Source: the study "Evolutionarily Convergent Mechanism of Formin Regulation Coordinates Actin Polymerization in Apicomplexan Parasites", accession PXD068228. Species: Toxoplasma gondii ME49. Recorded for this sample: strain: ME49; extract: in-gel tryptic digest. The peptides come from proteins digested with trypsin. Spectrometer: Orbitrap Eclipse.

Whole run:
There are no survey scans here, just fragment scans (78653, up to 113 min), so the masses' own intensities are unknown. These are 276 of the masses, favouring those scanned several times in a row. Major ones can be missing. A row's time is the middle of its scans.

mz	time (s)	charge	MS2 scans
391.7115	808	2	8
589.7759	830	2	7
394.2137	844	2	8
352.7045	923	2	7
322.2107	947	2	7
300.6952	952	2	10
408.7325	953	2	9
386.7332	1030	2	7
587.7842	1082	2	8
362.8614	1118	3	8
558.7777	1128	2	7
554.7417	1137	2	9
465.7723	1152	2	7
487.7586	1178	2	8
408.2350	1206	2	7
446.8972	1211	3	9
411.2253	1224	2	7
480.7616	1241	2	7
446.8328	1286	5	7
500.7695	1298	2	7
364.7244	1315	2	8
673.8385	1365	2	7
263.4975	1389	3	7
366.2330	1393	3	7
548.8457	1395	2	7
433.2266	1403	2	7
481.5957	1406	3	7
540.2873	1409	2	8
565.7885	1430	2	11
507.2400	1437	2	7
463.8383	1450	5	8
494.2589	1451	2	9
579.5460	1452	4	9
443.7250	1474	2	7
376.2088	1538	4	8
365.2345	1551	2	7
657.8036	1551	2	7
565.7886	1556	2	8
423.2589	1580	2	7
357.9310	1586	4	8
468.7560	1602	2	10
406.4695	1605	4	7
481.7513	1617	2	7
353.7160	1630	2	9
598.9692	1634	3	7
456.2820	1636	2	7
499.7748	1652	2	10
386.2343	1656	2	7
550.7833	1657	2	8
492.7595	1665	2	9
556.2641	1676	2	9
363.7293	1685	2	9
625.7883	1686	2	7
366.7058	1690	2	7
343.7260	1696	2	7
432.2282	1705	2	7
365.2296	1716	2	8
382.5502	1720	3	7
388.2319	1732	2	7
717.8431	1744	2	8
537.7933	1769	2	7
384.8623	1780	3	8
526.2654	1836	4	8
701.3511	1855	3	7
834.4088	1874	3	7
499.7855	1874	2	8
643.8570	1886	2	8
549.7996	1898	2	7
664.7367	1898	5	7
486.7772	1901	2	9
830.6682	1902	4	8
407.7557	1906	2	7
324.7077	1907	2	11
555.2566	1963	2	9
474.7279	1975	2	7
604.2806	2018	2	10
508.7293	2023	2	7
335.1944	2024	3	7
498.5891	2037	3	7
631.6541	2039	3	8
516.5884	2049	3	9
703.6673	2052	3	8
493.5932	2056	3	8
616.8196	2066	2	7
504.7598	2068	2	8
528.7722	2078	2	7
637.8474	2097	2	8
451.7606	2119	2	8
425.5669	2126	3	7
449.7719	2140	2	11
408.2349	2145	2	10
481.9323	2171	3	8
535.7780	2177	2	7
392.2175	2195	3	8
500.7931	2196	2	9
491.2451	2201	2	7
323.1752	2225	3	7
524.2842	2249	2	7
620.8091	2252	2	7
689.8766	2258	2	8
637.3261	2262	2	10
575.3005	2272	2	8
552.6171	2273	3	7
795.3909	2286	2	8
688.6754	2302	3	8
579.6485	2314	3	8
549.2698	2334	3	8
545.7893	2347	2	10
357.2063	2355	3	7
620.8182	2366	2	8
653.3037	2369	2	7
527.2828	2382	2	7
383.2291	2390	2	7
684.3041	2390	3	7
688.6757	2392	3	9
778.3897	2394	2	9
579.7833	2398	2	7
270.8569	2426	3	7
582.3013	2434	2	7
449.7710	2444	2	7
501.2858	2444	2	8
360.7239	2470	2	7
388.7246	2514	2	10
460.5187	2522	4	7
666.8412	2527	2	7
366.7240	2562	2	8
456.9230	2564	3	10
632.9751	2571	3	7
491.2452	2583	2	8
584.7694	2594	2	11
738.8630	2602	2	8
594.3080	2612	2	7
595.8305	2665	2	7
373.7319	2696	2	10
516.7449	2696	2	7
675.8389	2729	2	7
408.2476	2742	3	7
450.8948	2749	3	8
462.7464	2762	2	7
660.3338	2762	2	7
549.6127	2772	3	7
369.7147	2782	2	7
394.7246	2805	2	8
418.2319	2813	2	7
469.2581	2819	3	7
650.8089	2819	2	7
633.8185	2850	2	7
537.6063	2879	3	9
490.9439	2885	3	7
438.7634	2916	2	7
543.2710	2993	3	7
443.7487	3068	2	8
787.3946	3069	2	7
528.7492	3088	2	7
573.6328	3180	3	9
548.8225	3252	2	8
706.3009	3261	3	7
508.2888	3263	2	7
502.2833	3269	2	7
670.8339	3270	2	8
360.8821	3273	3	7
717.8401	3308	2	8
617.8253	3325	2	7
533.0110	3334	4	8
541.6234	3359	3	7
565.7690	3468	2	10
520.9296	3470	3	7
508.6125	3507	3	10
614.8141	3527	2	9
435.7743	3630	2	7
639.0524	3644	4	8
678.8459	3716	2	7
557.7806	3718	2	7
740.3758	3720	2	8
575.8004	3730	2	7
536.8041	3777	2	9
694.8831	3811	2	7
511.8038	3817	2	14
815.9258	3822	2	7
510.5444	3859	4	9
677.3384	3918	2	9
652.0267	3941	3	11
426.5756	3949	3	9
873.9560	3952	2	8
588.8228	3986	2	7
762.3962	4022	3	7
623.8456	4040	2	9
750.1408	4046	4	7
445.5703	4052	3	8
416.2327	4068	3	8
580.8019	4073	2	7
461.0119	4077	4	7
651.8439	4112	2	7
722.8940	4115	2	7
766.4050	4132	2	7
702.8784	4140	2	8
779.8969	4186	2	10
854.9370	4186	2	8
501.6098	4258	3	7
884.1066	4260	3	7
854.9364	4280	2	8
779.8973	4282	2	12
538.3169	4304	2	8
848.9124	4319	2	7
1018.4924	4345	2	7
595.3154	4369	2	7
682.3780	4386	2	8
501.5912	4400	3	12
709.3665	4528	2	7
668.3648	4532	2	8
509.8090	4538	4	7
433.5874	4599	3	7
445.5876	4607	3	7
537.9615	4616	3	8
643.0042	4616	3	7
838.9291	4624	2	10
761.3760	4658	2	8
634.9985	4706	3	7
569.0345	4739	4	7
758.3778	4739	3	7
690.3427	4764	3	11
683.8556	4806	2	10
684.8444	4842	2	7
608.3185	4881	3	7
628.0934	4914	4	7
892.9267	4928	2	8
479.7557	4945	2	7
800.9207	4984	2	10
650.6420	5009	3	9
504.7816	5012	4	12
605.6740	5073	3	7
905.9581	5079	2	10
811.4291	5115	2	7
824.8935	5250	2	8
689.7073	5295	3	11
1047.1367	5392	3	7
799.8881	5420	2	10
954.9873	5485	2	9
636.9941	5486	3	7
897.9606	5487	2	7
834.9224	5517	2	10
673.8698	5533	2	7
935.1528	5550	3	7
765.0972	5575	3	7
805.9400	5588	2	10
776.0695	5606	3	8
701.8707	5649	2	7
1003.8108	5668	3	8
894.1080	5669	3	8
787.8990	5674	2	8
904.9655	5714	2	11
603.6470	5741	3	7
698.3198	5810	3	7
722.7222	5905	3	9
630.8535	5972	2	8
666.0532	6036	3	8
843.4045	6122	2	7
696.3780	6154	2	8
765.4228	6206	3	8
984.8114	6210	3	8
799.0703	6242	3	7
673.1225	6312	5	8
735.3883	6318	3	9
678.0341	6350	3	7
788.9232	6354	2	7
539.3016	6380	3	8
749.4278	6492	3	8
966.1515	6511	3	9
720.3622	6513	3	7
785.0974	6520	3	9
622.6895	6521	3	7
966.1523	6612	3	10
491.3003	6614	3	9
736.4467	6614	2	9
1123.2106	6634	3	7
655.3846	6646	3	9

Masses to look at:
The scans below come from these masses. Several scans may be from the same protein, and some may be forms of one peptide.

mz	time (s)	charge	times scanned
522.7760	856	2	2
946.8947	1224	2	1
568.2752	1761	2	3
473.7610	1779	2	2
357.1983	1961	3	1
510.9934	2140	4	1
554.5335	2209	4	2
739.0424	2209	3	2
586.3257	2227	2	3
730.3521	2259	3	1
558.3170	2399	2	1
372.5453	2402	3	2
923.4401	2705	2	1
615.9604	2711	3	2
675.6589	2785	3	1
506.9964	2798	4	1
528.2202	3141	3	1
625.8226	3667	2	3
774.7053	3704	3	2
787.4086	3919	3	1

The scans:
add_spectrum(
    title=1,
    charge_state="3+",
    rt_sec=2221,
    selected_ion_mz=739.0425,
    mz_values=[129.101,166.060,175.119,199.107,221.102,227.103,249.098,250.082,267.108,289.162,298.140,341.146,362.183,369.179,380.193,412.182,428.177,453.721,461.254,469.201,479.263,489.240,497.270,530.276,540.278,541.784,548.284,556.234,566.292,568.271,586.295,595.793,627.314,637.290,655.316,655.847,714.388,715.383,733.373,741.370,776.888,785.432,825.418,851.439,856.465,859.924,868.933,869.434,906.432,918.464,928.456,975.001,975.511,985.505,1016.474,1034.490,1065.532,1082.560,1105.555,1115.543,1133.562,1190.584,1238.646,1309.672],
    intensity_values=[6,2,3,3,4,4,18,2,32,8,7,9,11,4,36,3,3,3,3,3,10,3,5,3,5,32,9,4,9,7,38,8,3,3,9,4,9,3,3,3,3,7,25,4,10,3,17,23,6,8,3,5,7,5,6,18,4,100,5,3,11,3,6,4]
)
Assignment: EHLVSPAGDAGVPEAAKPAENR, firm
Source protein: LETM1 family protein (TGME49_288400, S8EWP8)
Assignments:
mz,ion
175.12,y1+
289.16,y2+
489.24,y4+
586.30,y5+
714.39,y6+
785.43,y7+
856.47,y8+
985.51,y9+
1082.56,y10+
541.78,y10++
1238.65,y12+
1309.67,y13+
741.37,y15++
776.89,y16++
825.42,y17++
868.93,y18++
918.46,y19++
975.00,y20++
267.11,b2+
380.19,b3+
479.26,b4+
566.29,b5+
906.43,b9+
453.72,b9++
1034.49,b11+
1133.56,b12+
1065.53,y10-NH3+
859.92,y18-H2O++
249.10,b2-H2O+
362.18,b3-H2O+
461.25,b4-H2O+
548.28,b5-H2O+
1016.47,b11-H2O+
1115.54,b12-H2O+
733.37,p-NH3+++
199.11,internal PE-CO
227.10,internal PE
298.14,internal PEA
341.15,internal PAGD
369.18,internal PEAA
412.18,internal PAEN
469.20,internal PAGDAG
497.27,internal PEAAK
869.43,y18++ isotope
975.51,y20++ isotope

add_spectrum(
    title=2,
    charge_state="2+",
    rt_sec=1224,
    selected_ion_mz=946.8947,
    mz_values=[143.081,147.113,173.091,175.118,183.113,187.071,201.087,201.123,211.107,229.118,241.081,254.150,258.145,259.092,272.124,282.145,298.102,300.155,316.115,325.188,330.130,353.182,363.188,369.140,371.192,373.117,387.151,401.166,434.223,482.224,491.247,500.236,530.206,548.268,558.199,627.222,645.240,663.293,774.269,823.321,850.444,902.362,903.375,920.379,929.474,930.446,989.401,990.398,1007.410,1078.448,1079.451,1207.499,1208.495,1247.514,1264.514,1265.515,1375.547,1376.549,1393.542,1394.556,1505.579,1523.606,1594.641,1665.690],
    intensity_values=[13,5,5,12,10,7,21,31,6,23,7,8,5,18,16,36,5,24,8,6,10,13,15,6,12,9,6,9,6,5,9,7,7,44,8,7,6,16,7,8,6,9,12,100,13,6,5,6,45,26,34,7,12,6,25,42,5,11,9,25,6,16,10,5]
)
Assignment: EVAAEEGEASPC[Carbamidomethyl]DGGASEK, firm
Source protein: LETM1 family protein (TGME49_288400, S8EWP8)
Assignments:
mz,ion
147.11,y1+
363.19,y3+
434.22,y4+
491.25,y5+
548.27,y6+
663.29,y7+
823.32,y8+
920.38,y9+
1007.41,y10+
1078.45,y11+
1207.50,y12+
1264.51,y13+
1393.54,y14+
229.12,b2+
300.16,b3+
371.19,b4+
500.24,b5+
258.15,y2-H2O+
902.36,y9-H2O+
989.40,y10-H2O+
1375.55,y14-H2O+
1505.58,y15-NH3+
211.11,b2-H2O+
282.15,b3-H2O+
353.18,b4-H2O+
482.22,b5-H2O+
201.12,a2+
143.08,internal AA
173.09,internal AE-CO
187.07,internal EG
201.09,internal AE
241.08,internal EE-H2O
259.09,internal EE
272.12,internal AAE
298.10,internal EEG-H2O
316.12,internal EEG
330.13,internal AEE
373.12,internal PC[Carbamidomethyl]D
387.15,internal AEEG
401.17,internal AAEE
558.20,internal PC[Carbamidomethyl]DGGA
1079.45,y11+ isotope

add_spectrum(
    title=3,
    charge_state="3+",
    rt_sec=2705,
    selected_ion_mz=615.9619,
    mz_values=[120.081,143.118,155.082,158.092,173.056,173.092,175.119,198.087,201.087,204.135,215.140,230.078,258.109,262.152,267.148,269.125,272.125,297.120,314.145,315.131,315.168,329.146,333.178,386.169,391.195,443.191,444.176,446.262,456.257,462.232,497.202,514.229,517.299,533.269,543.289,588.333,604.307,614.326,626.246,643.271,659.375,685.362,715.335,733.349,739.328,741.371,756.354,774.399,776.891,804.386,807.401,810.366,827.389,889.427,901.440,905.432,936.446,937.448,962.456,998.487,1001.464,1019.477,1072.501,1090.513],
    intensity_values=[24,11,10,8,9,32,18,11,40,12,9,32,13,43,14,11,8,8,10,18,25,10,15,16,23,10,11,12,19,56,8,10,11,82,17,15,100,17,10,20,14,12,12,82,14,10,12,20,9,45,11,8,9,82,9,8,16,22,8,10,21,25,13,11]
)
Assignment: AENAQELAGGTAEAAAESR, good
Source protein: LETM1 family protein (TGME49_288400, S8EWP8)
Assignments:
mz,ion
175.12,y1+
262.15,y2+
391.20,y3+
462.23,y4+
533.27,y5+
604.31,y6+
733.35,y7+
804.39,y8+
905.43,y9+
962.46,y10+
1019.48,y11+
1090.51,y12+
201.09,b2+
315.13,b3+
386.17,b4+
514.23,b5+
643.27,b6+
756.35,b7+
827.39,b8+
158.09,y1-NH3+
715.34,y7-H2O+
1001.46,y11-H2O+
1072.50,y12-H2O+
297.12,b3-H2O+
497.20,b5-NH3+
626.25,b6-NH3+
739.33,b7-NH3+
810.37,b8-NH3+
173.09,a2+
258.11,internal QE
272.13,internal AEA
314.15,internal NAQ
329.15,internal AQE
443.19,internal ENAQ
Another precursor seems to contribute: DGGIDDAAAIEGK, charge 2, m/z 616.29; its peaks: b2+ 173.06, y2+ 204.14, b3+ 230.08, y3+ 333.18, y4+ 446.26, y5+ 517.30, y6+ 588.33, y7+ 659.38, y8+ 774.40, y9+ 889.43

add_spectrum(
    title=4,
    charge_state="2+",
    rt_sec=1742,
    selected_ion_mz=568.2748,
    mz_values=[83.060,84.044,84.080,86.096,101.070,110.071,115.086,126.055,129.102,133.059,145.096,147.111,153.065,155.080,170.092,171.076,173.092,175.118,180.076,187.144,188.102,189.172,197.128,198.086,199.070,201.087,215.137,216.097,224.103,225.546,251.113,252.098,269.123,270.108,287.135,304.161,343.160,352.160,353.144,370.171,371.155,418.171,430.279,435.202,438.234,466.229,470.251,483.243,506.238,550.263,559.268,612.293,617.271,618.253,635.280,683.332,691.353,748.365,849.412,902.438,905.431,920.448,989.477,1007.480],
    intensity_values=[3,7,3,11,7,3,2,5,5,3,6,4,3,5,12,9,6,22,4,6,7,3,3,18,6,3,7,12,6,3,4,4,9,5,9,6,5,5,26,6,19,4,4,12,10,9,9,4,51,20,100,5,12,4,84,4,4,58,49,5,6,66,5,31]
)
Assignment: QSATLEAMER, firm
Source protein: LETM1 family protein (TGME49_288400, S8EWP8)
Assignments:
mz,ion
175.12,y1+
304.16,y2+
435.20,y3+
506.24,y4+
635.28,y5+
748.37,y6+
849.41,y7+
920.45,y8+
1007.48,y9+
216.10,b2+
287.14,b3+
418.17,y3-NH3+
617.27,y5-H2O+
618.25,y5-NH3+
902.44,y8-H2O+
989.48,y9-H2O+
198.09,b2-H2O+
199.07,b2-NH3+
269.12,b3-H2O+
270.11,b3-NH3+
370.17,b4-H2O+
371.16,b4-NH3+
612.29,b6-H2O+
683.33,b7-H2O+
101.07,a1+
188.10,a2+
559.27,p-H2O++
145.10,internal AT-CO
155.08,internal AT-H2O
173.09,internal AT
187.14,internal TL-CO
197.13,internal TL-H2O
201.09,internal EA
215.14,internal TL
84.04,imm. E-H2O
86.10,imm. L/I

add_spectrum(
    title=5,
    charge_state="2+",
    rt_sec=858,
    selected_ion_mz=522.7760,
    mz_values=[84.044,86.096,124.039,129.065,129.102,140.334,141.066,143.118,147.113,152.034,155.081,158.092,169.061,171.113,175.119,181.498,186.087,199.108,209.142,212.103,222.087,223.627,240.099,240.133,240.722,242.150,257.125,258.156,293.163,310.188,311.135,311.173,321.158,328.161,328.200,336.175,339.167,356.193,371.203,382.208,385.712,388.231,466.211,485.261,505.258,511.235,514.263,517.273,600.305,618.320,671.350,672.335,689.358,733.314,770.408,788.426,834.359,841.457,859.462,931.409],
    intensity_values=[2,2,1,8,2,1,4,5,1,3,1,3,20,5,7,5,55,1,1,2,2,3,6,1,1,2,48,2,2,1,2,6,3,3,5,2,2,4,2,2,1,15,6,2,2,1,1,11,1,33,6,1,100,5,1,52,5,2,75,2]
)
Assignment: GQAVATEGGVR, firm
Source protein: LETM1 family protein (TGME49_288400, S8EWP8)
Assignments:
mz,ion
175.12,y1+
388.23,y4+
517.27,y5+
618.32,y6+
689.36,y7+
788.43,y8+
859.46,y9+
186.09,b2+
257.13,b3+
356.19,b4+
371.20,y4-NH3+
600.31,y6-H2O+
671.35,y7-H2O+
672.34,y7-NH3+
336.18,y7-H2O++
770.41,y8-H2O+
385.71,y8-H2O++
841.46,y9-H2O+
485.26,y10-H2O++
169.06,b2-NH3+
240.10,b3-NH3+
339.17,b4-NH3+
158.09,a2+
328.20,a4+
514.26,p-NH3++
143.12,internal AV-CO
171.11,internal AV
242.15,internal AVA
84.04,imm. E-H2O

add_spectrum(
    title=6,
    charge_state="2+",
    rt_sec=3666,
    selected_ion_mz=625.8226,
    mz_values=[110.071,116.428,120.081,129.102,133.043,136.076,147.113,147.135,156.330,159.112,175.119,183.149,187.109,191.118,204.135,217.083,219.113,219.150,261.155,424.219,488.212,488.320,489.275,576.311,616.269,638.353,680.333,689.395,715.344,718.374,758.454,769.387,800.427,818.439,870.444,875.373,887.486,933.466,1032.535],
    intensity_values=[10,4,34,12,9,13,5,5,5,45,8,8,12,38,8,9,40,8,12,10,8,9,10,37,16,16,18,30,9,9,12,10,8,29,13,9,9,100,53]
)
Assignment: AFVDELSSVQR, firm
Source protein: LETM1 family protein (TGME49_288400, S8EWP8)
Assignments:
mz,ion
175.12,y1+
489.28,y4+
576.31,y5+
689.40,y6+
818.44,y7+
933.47,y8+
1032.54,y9+
219.11,b2+
800.43,y7-H2O+
191.12,a2+
159.11,internal SV-CO
187.11,internal SV
120.08,imm. F
Another precursor seems to contribute: TRDDQVC[Carbamidomethyl]LENGVLTVR, charge 3, m/z 625.65; its peaks: b4+ 488.21, y4+ 488.32, b5+ 616.27, y7+ 758.45, b7+ 875.37

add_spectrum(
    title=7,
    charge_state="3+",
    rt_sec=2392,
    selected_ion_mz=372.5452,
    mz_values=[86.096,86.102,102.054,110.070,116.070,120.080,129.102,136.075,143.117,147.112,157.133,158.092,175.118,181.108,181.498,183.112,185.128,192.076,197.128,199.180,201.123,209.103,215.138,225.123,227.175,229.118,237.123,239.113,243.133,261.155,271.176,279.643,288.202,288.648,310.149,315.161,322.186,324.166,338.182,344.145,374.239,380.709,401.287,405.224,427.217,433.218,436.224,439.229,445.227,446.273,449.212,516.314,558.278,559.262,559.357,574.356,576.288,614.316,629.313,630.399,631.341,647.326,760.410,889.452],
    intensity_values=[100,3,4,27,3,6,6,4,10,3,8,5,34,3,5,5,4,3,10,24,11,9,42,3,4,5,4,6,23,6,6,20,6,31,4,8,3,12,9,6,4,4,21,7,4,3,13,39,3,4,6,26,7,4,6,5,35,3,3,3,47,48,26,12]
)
Assignment: LLELAHTYR, firm
Source protein: LETM1 family protein (TGME49_288400, S8EWP8)
Assignments:
mz,ion
175.12,y1+
338.18,y2+
439.23,y3+
576.29,y4+
288.65,y4++
647.33,y5+
324.17,y5++
760.41,y6+
380.71,y6++
889.45,y7+
445.23,y7++
227.18,b2+
158.09,y1-NH3+
558.28,y4-H2O+
559.26,y4-NH3+
279.64,y4-H2O++
629.31,y5-H2O+
315.16,y5-H2O++
436.22,y7-H2O++
199.18,a2+
157.13,internal LA-CO
181.11,internal AH-CO
185.13,internal LA
209.10,internal AH
215.14,internal LE-CO
225.12,internal LE-H2O
239.11,internal HT
243.13,internal LE
310.15,internal AHT
322.19,internal LAH
86.10,imm. L/I
102.05,imm. E
110.07,imm. H
136.08,imm. Y

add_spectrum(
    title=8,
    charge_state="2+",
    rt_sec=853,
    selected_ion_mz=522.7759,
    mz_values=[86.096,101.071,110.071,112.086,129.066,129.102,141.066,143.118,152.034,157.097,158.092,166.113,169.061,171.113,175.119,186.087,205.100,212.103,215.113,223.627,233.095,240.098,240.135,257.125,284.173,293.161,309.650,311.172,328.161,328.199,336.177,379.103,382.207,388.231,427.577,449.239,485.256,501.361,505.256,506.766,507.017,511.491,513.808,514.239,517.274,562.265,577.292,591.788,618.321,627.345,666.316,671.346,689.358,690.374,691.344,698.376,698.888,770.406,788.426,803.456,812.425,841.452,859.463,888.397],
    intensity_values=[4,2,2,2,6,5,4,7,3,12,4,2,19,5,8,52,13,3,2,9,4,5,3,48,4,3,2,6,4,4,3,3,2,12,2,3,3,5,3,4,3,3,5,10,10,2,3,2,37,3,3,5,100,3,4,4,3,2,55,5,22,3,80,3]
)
Same precursor as scan 5 and at about the same time. Recurring here: scan 5's b3+, y1+, y4+, y5+, y6+, y7+, y8+ and y9+.
Assignment: GQAVATEGGVR, firm
Source protein: LETM1 family protein (TGME49_288400, S8EWP8)
Assignments:
mz,ion
175.12,y1+
388.23,y4+
517.27,y5+
618.32,y6+
689.36,y7+
788.43,y8+
859.46,y9+
186.09,b2+
257.13,b3+
671.35,y7-H2O+
336.18,y7-H2O++
841.45,y9-H2O+
485.26,y10-H2O++
169.06,b2-NH3+
240.10,b3-NH3+
158.09,a2+
129.10,internal GV-CO
143.12,internal AV-CO
157.10,internal GV
171.11,internal AV
101.07,imm. Q
112.09,imm. R-NH3

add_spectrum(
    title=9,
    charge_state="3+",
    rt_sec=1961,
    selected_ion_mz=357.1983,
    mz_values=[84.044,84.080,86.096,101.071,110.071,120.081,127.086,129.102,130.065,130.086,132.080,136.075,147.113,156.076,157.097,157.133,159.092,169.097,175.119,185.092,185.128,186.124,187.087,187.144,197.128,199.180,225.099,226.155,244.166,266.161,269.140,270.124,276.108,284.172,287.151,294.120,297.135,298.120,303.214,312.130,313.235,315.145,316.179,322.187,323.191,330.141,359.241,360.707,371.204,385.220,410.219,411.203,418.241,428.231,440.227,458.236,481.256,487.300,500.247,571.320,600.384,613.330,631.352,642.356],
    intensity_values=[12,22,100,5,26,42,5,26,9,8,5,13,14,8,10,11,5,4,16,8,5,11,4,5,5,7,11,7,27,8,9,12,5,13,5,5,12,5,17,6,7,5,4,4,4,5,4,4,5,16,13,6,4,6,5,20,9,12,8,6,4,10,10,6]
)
Assignment: QWLAISSHK, firm
Source protein: LETM1 family protein (TGME49_288400, S8EWP8)
Assignments:
mz,ion
147.11,y1+
284.17,y2+
371.20,y3+
458.24,y4+
571.32,y5+
642.36,y6+
315.15,b2+
428.23,b3+
129.10,y1-H2O+
130.09,y1-NH3+
266.16,y2-H2O+
440.23,y4-H2O+
297.14,b2-H2O+
298.12,b2-NH3+
410.22,b3-H2O+
411.20,b3-NH3+
481.26,b4-H2O+
101.07,a1+
287.15,a2+
294.12,internal SSH-H2O
312.13,internal SSH
84.04,imm. Q-NH3
84.08,imm. K-NH3
86.10,imm. L/I
110.07,imm. H
159.09,imm. W

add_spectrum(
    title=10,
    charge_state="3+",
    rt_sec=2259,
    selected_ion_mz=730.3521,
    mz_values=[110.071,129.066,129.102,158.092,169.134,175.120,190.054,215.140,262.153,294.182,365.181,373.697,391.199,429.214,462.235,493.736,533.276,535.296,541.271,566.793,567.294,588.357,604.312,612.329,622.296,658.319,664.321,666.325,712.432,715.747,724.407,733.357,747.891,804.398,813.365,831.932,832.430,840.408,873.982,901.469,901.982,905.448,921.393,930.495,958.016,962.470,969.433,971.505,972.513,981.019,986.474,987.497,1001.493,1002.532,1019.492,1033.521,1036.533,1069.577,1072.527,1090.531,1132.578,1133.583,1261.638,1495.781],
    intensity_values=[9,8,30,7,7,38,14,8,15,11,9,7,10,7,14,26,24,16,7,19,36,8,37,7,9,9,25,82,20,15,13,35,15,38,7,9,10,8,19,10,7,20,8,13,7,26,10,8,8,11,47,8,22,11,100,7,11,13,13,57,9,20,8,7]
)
Against scan 3, the neutral mass is about 343.17 Da heavier. Shared peaks include that scan's y5+, y6+, y7+, y8+, y9+, y10+, y11+ and y12+.
Assignment: GASKAENAQELAGGTAEAAAESR, firm
Source protein: LETM1 family protein (TGME49_288400, S8EWP8)
Assignments:
mz,ion
175.12,y1+
262.15,y2+
391.20,y3+
462.24,y4+
533.28,y5+
604.31,y6+
733.36,y7+
804.40,y8+
905.45,y9+
962.47,y10+
1019.49,y11+
1090.53,y12+
987.50,y20++
129.07,b2+
658.32,b7+
365.18,b8++
429.21,b9++
986.47,b10+
493.74,b10++
158.09,y1-NH3+
1001.49,y11-H2O+
1072.53,y12-H2O+
840.41,b9-NH3+
969.43,b10-NH3+
541.27,b11-H2O++

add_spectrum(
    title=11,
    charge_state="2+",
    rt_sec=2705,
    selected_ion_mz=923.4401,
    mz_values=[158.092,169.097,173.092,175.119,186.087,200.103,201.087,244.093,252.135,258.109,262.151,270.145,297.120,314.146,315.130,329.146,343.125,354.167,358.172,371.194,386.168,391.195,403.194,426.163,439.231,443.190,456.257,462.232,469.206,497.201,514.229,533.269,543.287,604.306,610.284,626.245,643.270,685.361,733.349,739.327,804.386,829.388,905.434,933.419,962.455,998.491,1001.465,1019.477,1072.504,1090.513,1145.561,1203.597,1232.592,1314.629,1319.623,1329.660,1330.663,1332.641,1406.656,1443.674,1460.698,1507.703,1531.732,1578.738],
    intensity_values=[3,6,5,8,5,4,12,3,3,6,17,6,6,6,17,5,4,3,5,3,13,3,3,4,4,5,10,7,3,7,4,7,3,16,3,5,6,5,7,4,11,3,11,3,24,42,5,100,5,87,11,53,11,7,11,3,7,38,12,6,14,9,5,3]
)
Same neutral mass as scan 3, at another charge and at about the same time. Recurring here: scan 3's y5+, y6+, y7+, y8+, y9+, y10+, y11+ and y12+.
Assignment: AENAQELAGGTAEAAAESR, good
Source protein: LETM1 family protein (TGME49_288400, S8EWP8)
Assignments:
mz,ion
175.12,y1+
262.15,y2+
391.20,y3+
462.23,y4+
533.27,y5+
604.31,y6+
733.35,y7+
804.39,y8+
905.43,y9+
962.46,y10+
1019.48,y11+
1090.51,y12+
1203.60,y13+
1332.64,y14+
1460.70,y15+
1531.73,y16+
201.09,b2+
315.13,b3+
386.17,b4+
514.23,b5+
643.27,b6+
158.09,y1-NH3+
1001.47,y11-H2O+
1072.50,y12-H2O+
1314.63,y14-H2O+
1443.67,y15-NH3+
297.12,b3-H2O+
497.20,b5-NH3+
626.25,b6-NH3+
739.33,b7-NH3+
173.09,a2+
358.17,a4+
186.09,internal NA
200.10,internal AQ
244.09,internal EN
258.11,internal QE
314.15,internal NAQ
329.15,internal AQE
371.19,internal QEL
443.19,internal ENAQ

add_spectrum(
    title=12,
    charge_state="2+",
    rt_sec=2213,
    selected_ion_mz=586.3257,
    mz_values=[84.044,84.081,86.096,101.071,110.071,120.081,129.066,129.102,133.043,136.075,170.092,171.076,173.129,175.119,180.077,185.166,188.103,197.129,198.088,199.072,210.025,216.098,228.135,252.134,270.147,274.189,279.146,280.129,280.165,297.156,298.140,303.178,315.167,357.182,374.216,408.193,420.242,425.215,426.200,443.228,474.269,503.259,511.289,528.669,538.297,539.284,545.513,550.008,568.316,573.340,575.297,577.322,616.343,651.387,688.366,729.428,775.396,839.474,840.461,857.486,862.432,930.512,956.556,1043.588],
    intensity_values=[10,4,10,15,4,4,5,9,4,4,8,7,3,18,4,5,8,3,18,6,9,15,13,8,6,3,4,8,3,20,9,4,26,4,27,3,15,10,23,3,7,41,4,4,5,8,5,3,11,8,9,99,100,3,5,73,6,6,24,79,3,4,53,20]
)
Assignment: QSVQILEAQR, firm
Source protein: LETM1 family protein (TGME49_288400, S8EWP8)
Assignments:
mz,ion
175.12,y1+
303.18,y2+
374.22,y3+
503.26,y4+
616.34,y5+
729.43,y6+
857.49,y7+
956.56,y8+
1043.59,y9+
216.10,b2+
315.17,b3+
443.23,b4+
839.47,y7-H2O+
840.46,y7-NH3+
420.24,y7-H2O++
198.09,b2-H2O+
199.07,b2-NH3+
297.16,b3-H2O+
298.14,b3-NH3+
425.22,b4-H2O+
426.20,b4-NH3+
538.30,b5-H2O+
539.28,b5-NH3+
651.39,b6-H2O+
101.07,a1+
188.10,a2+
577.32,p-H2O++
228.14,internal VQ
84.04,imm. E-H2O
86.10,imm. L/I
Another precursor seems to contribute: RVFGDC[Carbamidomethyl]C[Carbamidomethyl]SSDVAEVR, charge 3, m/z 586.26; its peaks: y2+ 274.19, y4+ 474.27, y5+ 573.34, b5+ 575.30, y6+ 688.37, y7+ 775.40, y8+ 862.43

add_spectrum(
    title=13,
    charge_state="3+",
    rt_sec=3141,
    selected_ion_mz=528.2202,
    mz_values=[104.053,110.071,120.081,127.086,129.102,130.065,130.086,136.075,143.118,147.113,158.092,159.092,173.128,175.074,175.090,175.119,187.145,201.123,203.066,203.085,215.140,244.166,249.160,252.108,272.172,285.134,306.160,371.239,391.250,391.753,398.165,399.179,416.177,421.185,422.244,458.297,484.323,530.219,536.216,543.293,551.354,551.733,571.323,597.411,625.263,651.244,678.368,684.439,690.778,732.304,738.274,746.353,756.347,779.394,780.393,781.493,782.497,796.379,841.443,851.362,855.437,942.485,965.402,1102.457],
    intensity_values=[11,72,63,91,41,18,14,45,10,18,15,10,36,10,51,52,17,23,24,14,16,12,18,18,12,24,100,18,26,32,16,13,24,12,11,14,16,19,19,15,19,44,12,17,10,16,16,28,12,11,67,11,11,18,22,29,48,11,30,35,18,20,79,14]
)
Assignment: AMMFHNISDDDMR, firm
Source protein: LETM1 family protein (TGME49_288400, S8EWP8)
Assignments:
mz,ion
175.12,y1+
306.16,y2+
421.19,y3+
536.22,y4+
651.24,y5+
738.27,y6+
851.36,y7+
965.40,y8+
1102.46,y9+
551.73,y9++
625.26,y10++
690.78,y11++
203.09,b2+
732.30,b6+
158.09,y1-NH3+
175.09,a2+
173.13,internal IS-CO
201.12,internal IS
203.07,internal SD
252.11,internal HN
285.13,internal FH
399.18,internal FHN
416.18,internal MFH
530.22,internal MFHN
104.05,imm. M
110.07,imm. H
120.08,imm. F

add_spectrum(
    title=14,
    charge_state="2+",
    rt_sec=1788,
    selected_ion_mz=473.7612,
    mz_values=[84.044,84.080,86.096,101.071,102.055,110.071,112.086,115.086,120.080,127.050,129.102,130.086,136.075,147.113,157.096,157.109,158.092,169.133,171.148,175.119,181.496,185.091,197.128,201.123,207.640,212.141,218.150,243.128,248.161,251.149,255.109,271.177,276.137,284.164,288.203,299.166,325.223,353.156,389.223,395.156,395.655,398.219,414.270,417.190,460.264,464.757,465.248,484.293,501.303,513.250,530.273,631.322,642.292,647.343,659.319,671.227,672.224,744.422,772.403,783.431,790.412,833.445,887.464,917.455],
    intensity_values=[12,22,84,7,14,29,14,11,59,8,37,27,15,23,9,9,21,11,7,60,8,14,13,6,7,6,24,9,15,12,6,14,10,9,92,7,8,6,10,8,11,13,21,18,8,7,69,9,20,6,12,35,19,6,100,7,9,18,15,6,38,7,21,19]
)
Assignment: RMELELR, firm
Source protein: LETM1 family protein (TGME49_288400, S8EWP8)
Assignments:
mz,ion
175.12,y1+
288.20,y2+
790.41,y6+
417.19,b3+
530.27,b4+
659.32,b5+
772.40,b6+
157.11,y1-H2O+
158.09,y1-NH3+
271.18,y2-NH3+
513.25,b4-NH3+
642.29,b5-NH3+
631.32,a5+
464.76,p-H2O++
465.25,p-NH3++
84.04,imm. E-H2O
86.10,imm. L/I
102.06,imm. E
112.09,imm. R-NH3

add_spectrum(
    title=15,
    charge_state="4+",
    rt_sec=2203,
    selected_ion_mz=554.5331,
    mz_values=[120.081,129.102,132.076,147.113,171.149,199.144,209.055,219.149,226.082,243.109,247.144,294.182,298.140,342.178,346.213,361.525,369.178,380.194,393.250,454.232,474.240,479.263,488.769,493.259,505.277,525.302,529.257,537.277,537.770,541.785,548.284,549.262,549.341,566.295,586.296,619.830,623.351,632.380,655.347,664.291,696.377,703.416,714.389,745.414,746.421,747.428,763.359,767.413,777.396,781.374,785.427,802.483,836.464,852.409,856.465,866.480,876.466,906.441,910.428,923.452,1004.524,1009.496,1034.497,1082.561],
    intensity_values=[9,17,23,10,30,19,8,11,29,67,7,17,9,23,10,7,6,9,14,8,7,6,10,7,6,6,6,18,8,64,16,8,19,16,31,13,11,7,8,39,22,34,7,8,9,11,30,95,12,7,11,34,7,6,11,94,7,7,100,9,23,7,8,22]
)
Same neutral mass as scan 1, in a different charge state and at about the same time. Recurring here: scan 1's b9+, b11+, y5+, y6+, y7+, y8+, y10+ and y10++.
Assignment: EHLVSPAGDAGVPEAAKPAENR, firm
Source protein: LETM1 family protein (TGME49_288400, S8EWP8)
Assignments:
mz,ion
586.30,y5+
714.39,y6+
785.43,y7+
856.47,y8+
493.26,y9++
1082.56,y10+
541.79,y10++
361.53,y10+++
619.83,y12++
655.35,y13++
380.19,b3+
479.26,b4+
566.30,b5+
906.44,b9+
1034.50,b11+
696.38,y6-H2O+
767.41,y7-H2O+
548.28,b5-H2O+
298.14,internal PEA
369.18,internal PEAA
Another precursor seems to contribute: NQVAM[Oxidation]GVVFK, charge 2, m/z 554.79; its peaks: y1+ 147.11, b2+ 243.11, y2+ 294.18, b3+ 342.18, y3+ 393.25, y5+ 549.34, y8+ 866.48

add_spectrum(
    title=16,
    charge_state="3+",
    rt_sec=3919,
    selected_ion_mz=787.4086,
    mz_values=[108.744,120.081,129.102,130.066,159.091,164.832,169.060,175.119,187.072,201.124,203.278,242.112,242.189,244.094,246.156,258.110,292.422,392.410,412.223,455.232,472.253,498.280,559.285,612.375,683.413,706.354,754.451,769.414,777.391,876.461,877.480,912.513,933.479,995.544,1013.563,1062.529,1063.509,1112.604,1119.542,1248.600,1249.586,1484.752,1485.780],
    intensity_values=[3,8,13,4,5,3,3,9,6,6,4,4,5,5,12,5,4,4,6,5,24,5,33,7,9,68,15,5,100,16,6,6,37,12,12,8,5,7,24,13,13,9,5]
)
Assignment: LKQELAASATVEGEGVAFSPEAR, firm
Source protein: LETM1 family protein (TGME49_288400, S8EWP8)
Assignments:
mz,ion
175.12,y1+
246.16,y2+
472.25,y4+
559.29,y5+
706.35,y6+
777.39,y7+
876.46,y8+
933.48,y9+
1062.53,y10+
1119.54,y11+
1248.60,y12+
242.19,b2+
612.38,b5+
683.41,b6+
754.45,b7+
912.51,b9+
1013.56,b10+
1484.75,b15+
455.23,y4-NH3+
995.54,b10-H2O+
498.28,b10-H2O++
169.06,internal EG-H2O
187.07,internal EG
201.12,internal TV
244.09,internal GEG
258.11,internal QE
120.08,imm. F

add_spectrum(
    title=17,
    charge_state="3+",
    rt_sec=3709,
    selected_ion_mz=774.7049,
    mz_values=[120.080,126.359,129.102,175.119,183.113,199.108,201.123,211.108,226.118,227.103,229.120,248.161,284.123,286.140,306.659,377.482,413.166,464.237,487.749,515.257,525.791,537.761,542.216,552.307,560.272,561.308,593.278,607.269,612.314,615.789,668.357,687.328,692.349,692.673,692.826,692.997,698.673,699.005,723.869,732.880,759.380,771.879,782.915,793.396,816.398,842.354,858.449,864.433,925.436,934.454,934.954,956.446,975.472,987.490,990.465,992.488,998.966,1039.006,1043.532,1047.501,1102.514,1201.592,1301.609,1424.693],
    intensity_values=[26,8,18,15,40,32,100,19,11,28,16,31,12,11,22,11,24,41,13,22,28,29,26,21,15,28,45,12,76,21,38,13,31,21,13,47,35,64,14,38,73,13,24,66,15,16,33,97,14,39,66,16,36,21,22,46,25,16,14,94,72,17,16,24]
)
Assignment: EVPEGEEKGDLFQATVESETK, firm
Source protein: LETM1 family protein (TGME49_288400, S8EWP8)
Assignments:
mz,ion
248.16,y2+
464.24,y4+
593.28,y5+
692.35,y6+
793.40,y7+
864.43,y8+
992.49,y9+
1424.69,y13+
934.45,y17++
998.97,y18++
1047.50,y19++
698.67,y19+++
229.12,b2+
129.10,y1-H2O+
975.47,y9-NH3+
487.75,y9-H2O++
925.44,y17-H2O++
990.47,y18-NH3++
211.11,b2-H2O+
201.12,a2+
284.12,internal PEG
286.14,internal GDL
413.17,internal PEGE
120.08,imm. F
699.01,y19+++ isotope
934.95,y17++ isotope

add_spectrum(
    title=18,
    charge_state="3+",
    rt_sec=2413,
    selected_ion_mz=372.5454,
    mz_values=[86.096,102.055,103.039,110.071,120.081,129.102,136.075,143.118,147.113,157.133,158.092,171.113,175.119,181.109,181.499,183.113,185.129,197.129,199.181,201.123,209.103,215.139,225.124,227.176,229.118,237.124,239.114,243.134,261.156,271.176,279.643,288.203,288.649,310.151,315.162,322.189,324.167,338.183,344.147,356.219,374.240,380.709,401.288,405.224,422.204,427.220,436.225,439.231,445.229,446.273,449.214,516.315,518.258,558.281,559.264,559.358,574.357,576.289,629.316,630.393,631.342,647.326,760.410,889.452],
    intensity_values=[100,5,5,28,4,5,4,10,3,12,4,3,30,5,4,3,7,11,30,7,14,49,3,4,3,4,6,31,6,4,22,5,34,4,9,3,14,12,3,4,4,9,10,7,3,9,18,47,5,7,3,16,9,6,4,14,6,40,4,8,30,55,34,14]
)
The same precursor as scan 7 and at about the same time. Recurring here: that scan's y4+, y4++, y5+, y5++, y6+, y6++, y7+ and y7++.
Assignment: LLELAHTYR, firm
Source protein: LETM1 family protein (TGME49_288400, S8EWP8)
Assignments:
mz,ion
175.12,y1+
338.18,y2+
439.23,y3+
576.29,y4+
288.65,y4++
647.33,y5+
324.17,y5++
760.41,y6+
380.71,y6++
889.45,y7+
445.23,y7++
227.18,b2+
356.22,b3+
158.09,y1-NH3+
422.20,y3-NH3+
558.28,y4-H2O+
559.26,y4-NH3+
279.64,y4-H2O++
629.32,y5-H2O+
315.16,y5-H2O++
436.23,y7-H2O++
199.18,a2+
157.13,internal LA-CO
181.11,internal AH-CO
185.13,internal LA
209.10,internal AH
215.14,internal LE-CO
225.12,internal LE-H2O
239.11,internal HT
243.13,internal LE
310.15,internal AHT
322.19,internal LAH
86.10,imm. L/I
102.06,imm. E
110.07,imm. H
136.08,imm. Y

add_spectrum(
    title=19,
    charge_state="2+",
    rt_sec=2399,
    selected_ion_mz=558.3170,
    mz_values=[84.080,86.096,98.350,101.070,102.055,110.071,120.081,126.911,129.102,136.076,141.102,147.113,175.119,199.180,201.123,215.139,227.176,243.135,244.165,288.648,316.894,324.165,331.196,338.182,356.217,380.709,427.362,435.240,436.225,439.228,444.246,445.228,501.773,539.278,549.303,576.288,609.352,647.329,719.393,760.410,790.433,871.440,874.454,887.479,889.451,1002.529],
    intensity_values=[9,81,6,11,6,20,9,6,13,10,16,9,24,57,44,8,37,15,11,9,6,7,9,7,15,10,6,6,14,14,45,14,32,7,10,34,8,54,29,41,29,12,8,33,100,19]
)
The same neutral mass as scan 18, in a different charge state and at about the same time. Shared peaks include scan 18's y4+, y4++, y5+, y5++, y6+, y6++, y7+ and y7++.
Assignment: LLELAHTYR, firm
Source protein: LETM1 family protein (TGME49_288400, S8EWP8)
Assignments:
mz,ion
175.12,y1+
338.18,y2+
439.23,y3+
576.29,y4+
288.65,y4++
647.33,y5+
324.17,y5++
760.41,y6+
380.71,y6++
889.45,y7+
445.23,y7++
1002.53,y8+
501.77,y8++
227.18,b2+
356.22,b3+
871.44,y7-H2O+
436.23,y7-H2O++
199.18,a2+
549.30,p-H2O++
215.14,internal LE-CO
243.14,internal LE
86.10,imm. L/I
102.06,imm. E
110.07,imm. H
136.08,imm. Y

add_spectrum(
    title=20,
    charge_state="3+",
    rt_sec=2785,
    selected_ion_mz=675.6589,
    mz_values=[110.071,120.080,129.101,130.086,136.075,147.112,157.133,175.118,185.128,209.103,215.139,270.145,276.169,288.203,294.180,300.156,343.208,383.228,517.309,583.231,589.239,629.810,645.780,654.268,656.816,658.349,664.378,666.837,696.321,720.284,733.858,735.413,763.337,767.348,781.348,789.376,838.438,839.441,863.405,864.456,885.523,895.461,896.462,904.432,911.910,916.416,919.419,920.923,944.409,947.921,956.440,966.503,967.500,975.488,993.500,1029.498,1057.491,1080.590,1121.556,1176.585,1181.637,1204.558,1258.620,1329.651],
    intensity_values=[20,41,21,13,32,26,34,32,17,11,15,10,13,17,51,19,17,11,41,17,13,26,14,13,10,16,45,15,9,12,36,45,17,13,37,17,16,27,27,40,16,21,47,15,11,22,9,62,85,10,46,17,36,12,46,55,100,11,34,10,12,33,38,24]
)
Assignment: LADMQHAHQEEAFGALTR, firm
Source protein: LETM1 family protein (TGME49_288400, S8EWP8)
Assignments:
mz,ion
175.12,y1+
276.17,y2+
517.31,y5+
664.38,y6+
735.41,y7+
864.46,y8+
993.50,y9+
1121.56,y10+
1258.62,y11+
629.81,y11++
1329.65,y12+
733.86,y13++
863.41,y15++
920.92,y16++
956.44,y17++
185.13,b2+
300.16,b3+
767.35,b7+
645.78,b11++
975.49,y9-H2O+
656.82,y12-NH3++
789.38,y14-NH3++
911.91,y16-H2O++
947.92,y17-NH3++
157.13,a2+
209.10,internal HA
215.14,internal LT
110.07,imm. H
120.08,imm. F
Another precursor seems to contribute: APTLAGPPVSDAPR, charge 2, m/z 674.87; its peaks: b3+ 270.15, y3+ 343.21, b4+ 383.23, y8+ 838.44, y9+ 895.46, y10+ 966.50

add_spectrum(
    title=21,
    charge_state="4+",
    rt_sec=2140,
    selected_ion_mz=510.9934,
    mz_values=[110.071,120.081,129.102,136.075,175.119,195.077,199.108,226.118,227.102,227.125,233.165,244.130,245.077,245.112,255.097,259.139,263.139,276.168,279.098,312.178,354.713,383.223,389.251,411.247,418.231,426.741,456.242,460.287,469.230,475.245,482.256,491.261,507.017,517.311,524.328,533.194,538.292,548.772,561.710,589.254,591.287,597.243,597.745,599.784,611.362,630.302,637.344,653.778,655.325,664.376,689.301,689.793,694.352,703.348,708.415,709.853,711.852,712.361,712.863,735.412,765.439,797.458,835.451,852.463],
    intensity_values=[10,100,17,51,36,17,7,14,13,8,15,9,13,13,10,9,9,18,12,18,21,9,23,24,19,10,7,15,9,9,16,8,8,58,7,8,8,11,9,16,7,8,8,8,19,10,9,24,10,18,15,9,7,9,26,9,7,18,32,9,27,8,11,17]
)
Relative to scan 20, this peptide measures about 15.99 Da heavier. The peaks in common include scan 20's y1+, y2+, y5+, y6+ and y7+. Shifted by that mass, divided by the ion's charge: scan 20's b11++ to 653.78.
Assignment: LADM[Oxidation]QHAHQEEAFGALTR, good
Source protein: LETM1 family protein (TGME49_288400, S8EWP8)
Assignments:
mz,ion
175.12,y1+
276.17,y2+
389.25,y3+
460.29,y4+
517.31,y5+
664.38,y6+
735.41,y7+
589.25,b10++
653.78,b11++
689.30,b12++
259.14,y2-NH3+
110.07,imm. H
120.08,imm. F

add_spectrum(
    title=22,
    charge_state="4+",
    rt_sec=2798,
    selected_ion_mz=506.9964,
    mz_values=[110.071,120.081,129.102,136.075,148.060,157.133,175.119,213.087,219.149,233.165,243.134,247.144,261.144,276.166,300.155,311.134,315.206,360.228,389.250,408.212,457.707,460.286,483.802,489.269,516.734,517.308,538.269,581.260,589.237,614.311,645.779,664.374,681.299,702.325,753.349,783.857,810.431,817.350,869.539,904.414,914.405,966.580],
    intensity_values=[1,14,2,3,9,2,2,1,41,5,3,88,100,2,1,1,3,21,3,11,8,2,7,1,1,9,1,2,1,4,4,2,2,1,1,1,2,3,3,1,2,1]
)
Same neutral mass as scan 20, at another charge and at about the same time. Recurring here: that scan's b3+, b11++, y1+, y2+, y5+ and y6+.
Assignment: LADMQHAHQEEAFGALTR, good
Source protein: LETM1 family protein (TGME49_288400, S8EWP8)
Assignments:
mz,ion
175.12,y1+
276.17,y2+
389.25,y3+
460.29,y4+
517.31,y5+
664.37,y6+
300.16,b3+
904.41,b8+
516.73,b9++
581.26,b10++
645.78,b11++
681.30,b12++
157.13,a2+
110.07,imm. H
120.08,imm. F

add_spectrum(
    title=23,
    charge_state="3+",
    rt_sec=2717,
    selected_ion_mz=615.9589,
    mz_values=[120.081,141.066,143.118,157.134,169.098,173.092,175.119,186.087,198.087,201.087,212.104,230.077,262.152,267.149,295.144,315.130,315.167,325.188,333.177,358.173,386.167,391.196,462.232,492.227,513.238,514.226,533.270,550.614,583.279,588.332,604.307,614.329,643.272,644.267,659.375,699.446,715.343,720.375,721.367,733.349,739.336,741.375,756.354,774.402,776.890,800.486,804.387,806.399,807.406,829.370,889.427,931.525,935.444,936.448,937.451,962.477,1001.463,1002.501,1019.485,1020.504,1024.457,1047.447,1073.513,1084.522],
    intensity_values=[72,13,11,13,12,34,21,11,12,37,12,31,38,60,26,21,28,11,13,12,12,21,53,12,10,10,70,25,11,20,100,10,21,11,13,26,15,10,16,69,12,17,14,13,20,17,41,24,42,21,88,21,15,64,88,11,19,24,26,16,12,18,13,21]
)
Same precursor as scan 3 and at about the same time. The peaks in common include scan 3's y2+, y3+, y4+, y5+, y6+, y7+, y8+ and y11+.
Assignment: AENAQELAGGTAEAAAESR, firm
Source protein: LETM1 family protein (TGME49_288400, S8EWP8)
Assignments:
mz,ion
175.12,y1+
262.15,y2+
391.20,y3+
462.23,y4+
533.27,y5+
604.31,y6+
733.35,y7+
804.39,y8+
1019.49,y11+
201.09,b2+
315.13,b3+
386.17,b4+
514.23,b5+
643.27,b6+
756.35,b7+
715.34,y7-H2O+
358.17,y7-H2O++
1001.46,y11-H2O+
173.09,a2+
186.09,internal AGG
Another precursor seems to contribute: DGGIDDAAAIEGK, charge 2, m/z 616.29; its peaks: b3+ 230.08, y3+ 333.18, y7+ 659.38, y8+ 774.40, y9+ 889.43

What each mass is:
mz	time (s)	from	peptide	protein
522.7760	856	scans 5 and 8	GQAVATEGGVR	LETM1 family protein (S8EWP8)
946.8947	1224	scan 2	EVAAEEGEASPC[Carbamidomethyl]DGGASEK	LETM1 family protein (S8EWP8)
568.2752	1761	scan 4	QSATLEAMER	LETM1 family protein (S8EWP8)
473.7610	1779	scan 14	RMELELR	LETM1 family protein (S8EWP8)
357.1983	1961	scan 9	QWLAISSHK	LETM1 family protein (S8EWP8)
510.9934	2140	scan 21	LADM[Oxidation]QHAHQEEAFGALTR	LETM1 family protein (S8EWP8)
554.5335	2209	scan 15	EHLVSPAGDAGVPEAAKPAENR	LETM1 family protein (S8EWP8)
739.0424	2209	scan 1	EHLVSPAGDAGVPEAAKPAENR	LETM1 family protein (S8EWP8)
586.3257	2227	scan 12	QSVQILEAQR	LETM1 family protein (S8EWP8)
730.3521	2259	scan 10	GASKAENAQELAGGTAEAAAESR	LETM1 family protein (S8EWP8)
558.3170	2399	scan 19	LLELAHTYR	LETM1 family protein (S8EWP8)
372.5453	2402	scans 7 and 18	LLELAHTYR	LETM1 family protein (S8EWP8)
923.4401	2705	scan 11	AENAQELAGGTAEAAAESR	LETM1 family protein (S8EWP8)
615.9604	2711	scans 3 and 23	AENAQELAGGTAEAAAESR	LETM1 family protein (S8EWP8)
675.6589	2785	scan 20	LADMQHAHQEEAFGALTR	LETM1 family protein (S8EWP8)
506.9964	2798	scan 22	LADMQHAHQEEAFGALTR	LETM1 family protein (S8EWP8)
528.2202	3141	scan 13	AMMFHNISDDDMR	LETM1 family protein (S8EWP8)
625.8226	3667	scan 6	AFVDELSSVQR	LETM1 family protein (S8EWP8)
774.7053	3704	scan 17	EVPEGEEKGDLFQATVESETK	LETM1 family protein (S8EWP8)
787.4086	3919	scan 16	LKQELAASATVEGEGVAFSPEAR	LETM1 family protein (S8EWP8)

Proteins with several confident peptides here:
- Scans 1, 2, 3, 4, 5, 6, 7, 8, 9, 10, 11, 12, 13, 14, 15, 16, 17, 18, 19, 20, 21, 22 and 23: 15 peptides of LETM1 family protein (TGME49_288400, S8EWP8). These scans cover residues 552-564, 569-577, 641-674, 699-708, 722-731, 766-787, 812-862, 873-879 and 884-933 of its 1096 residues.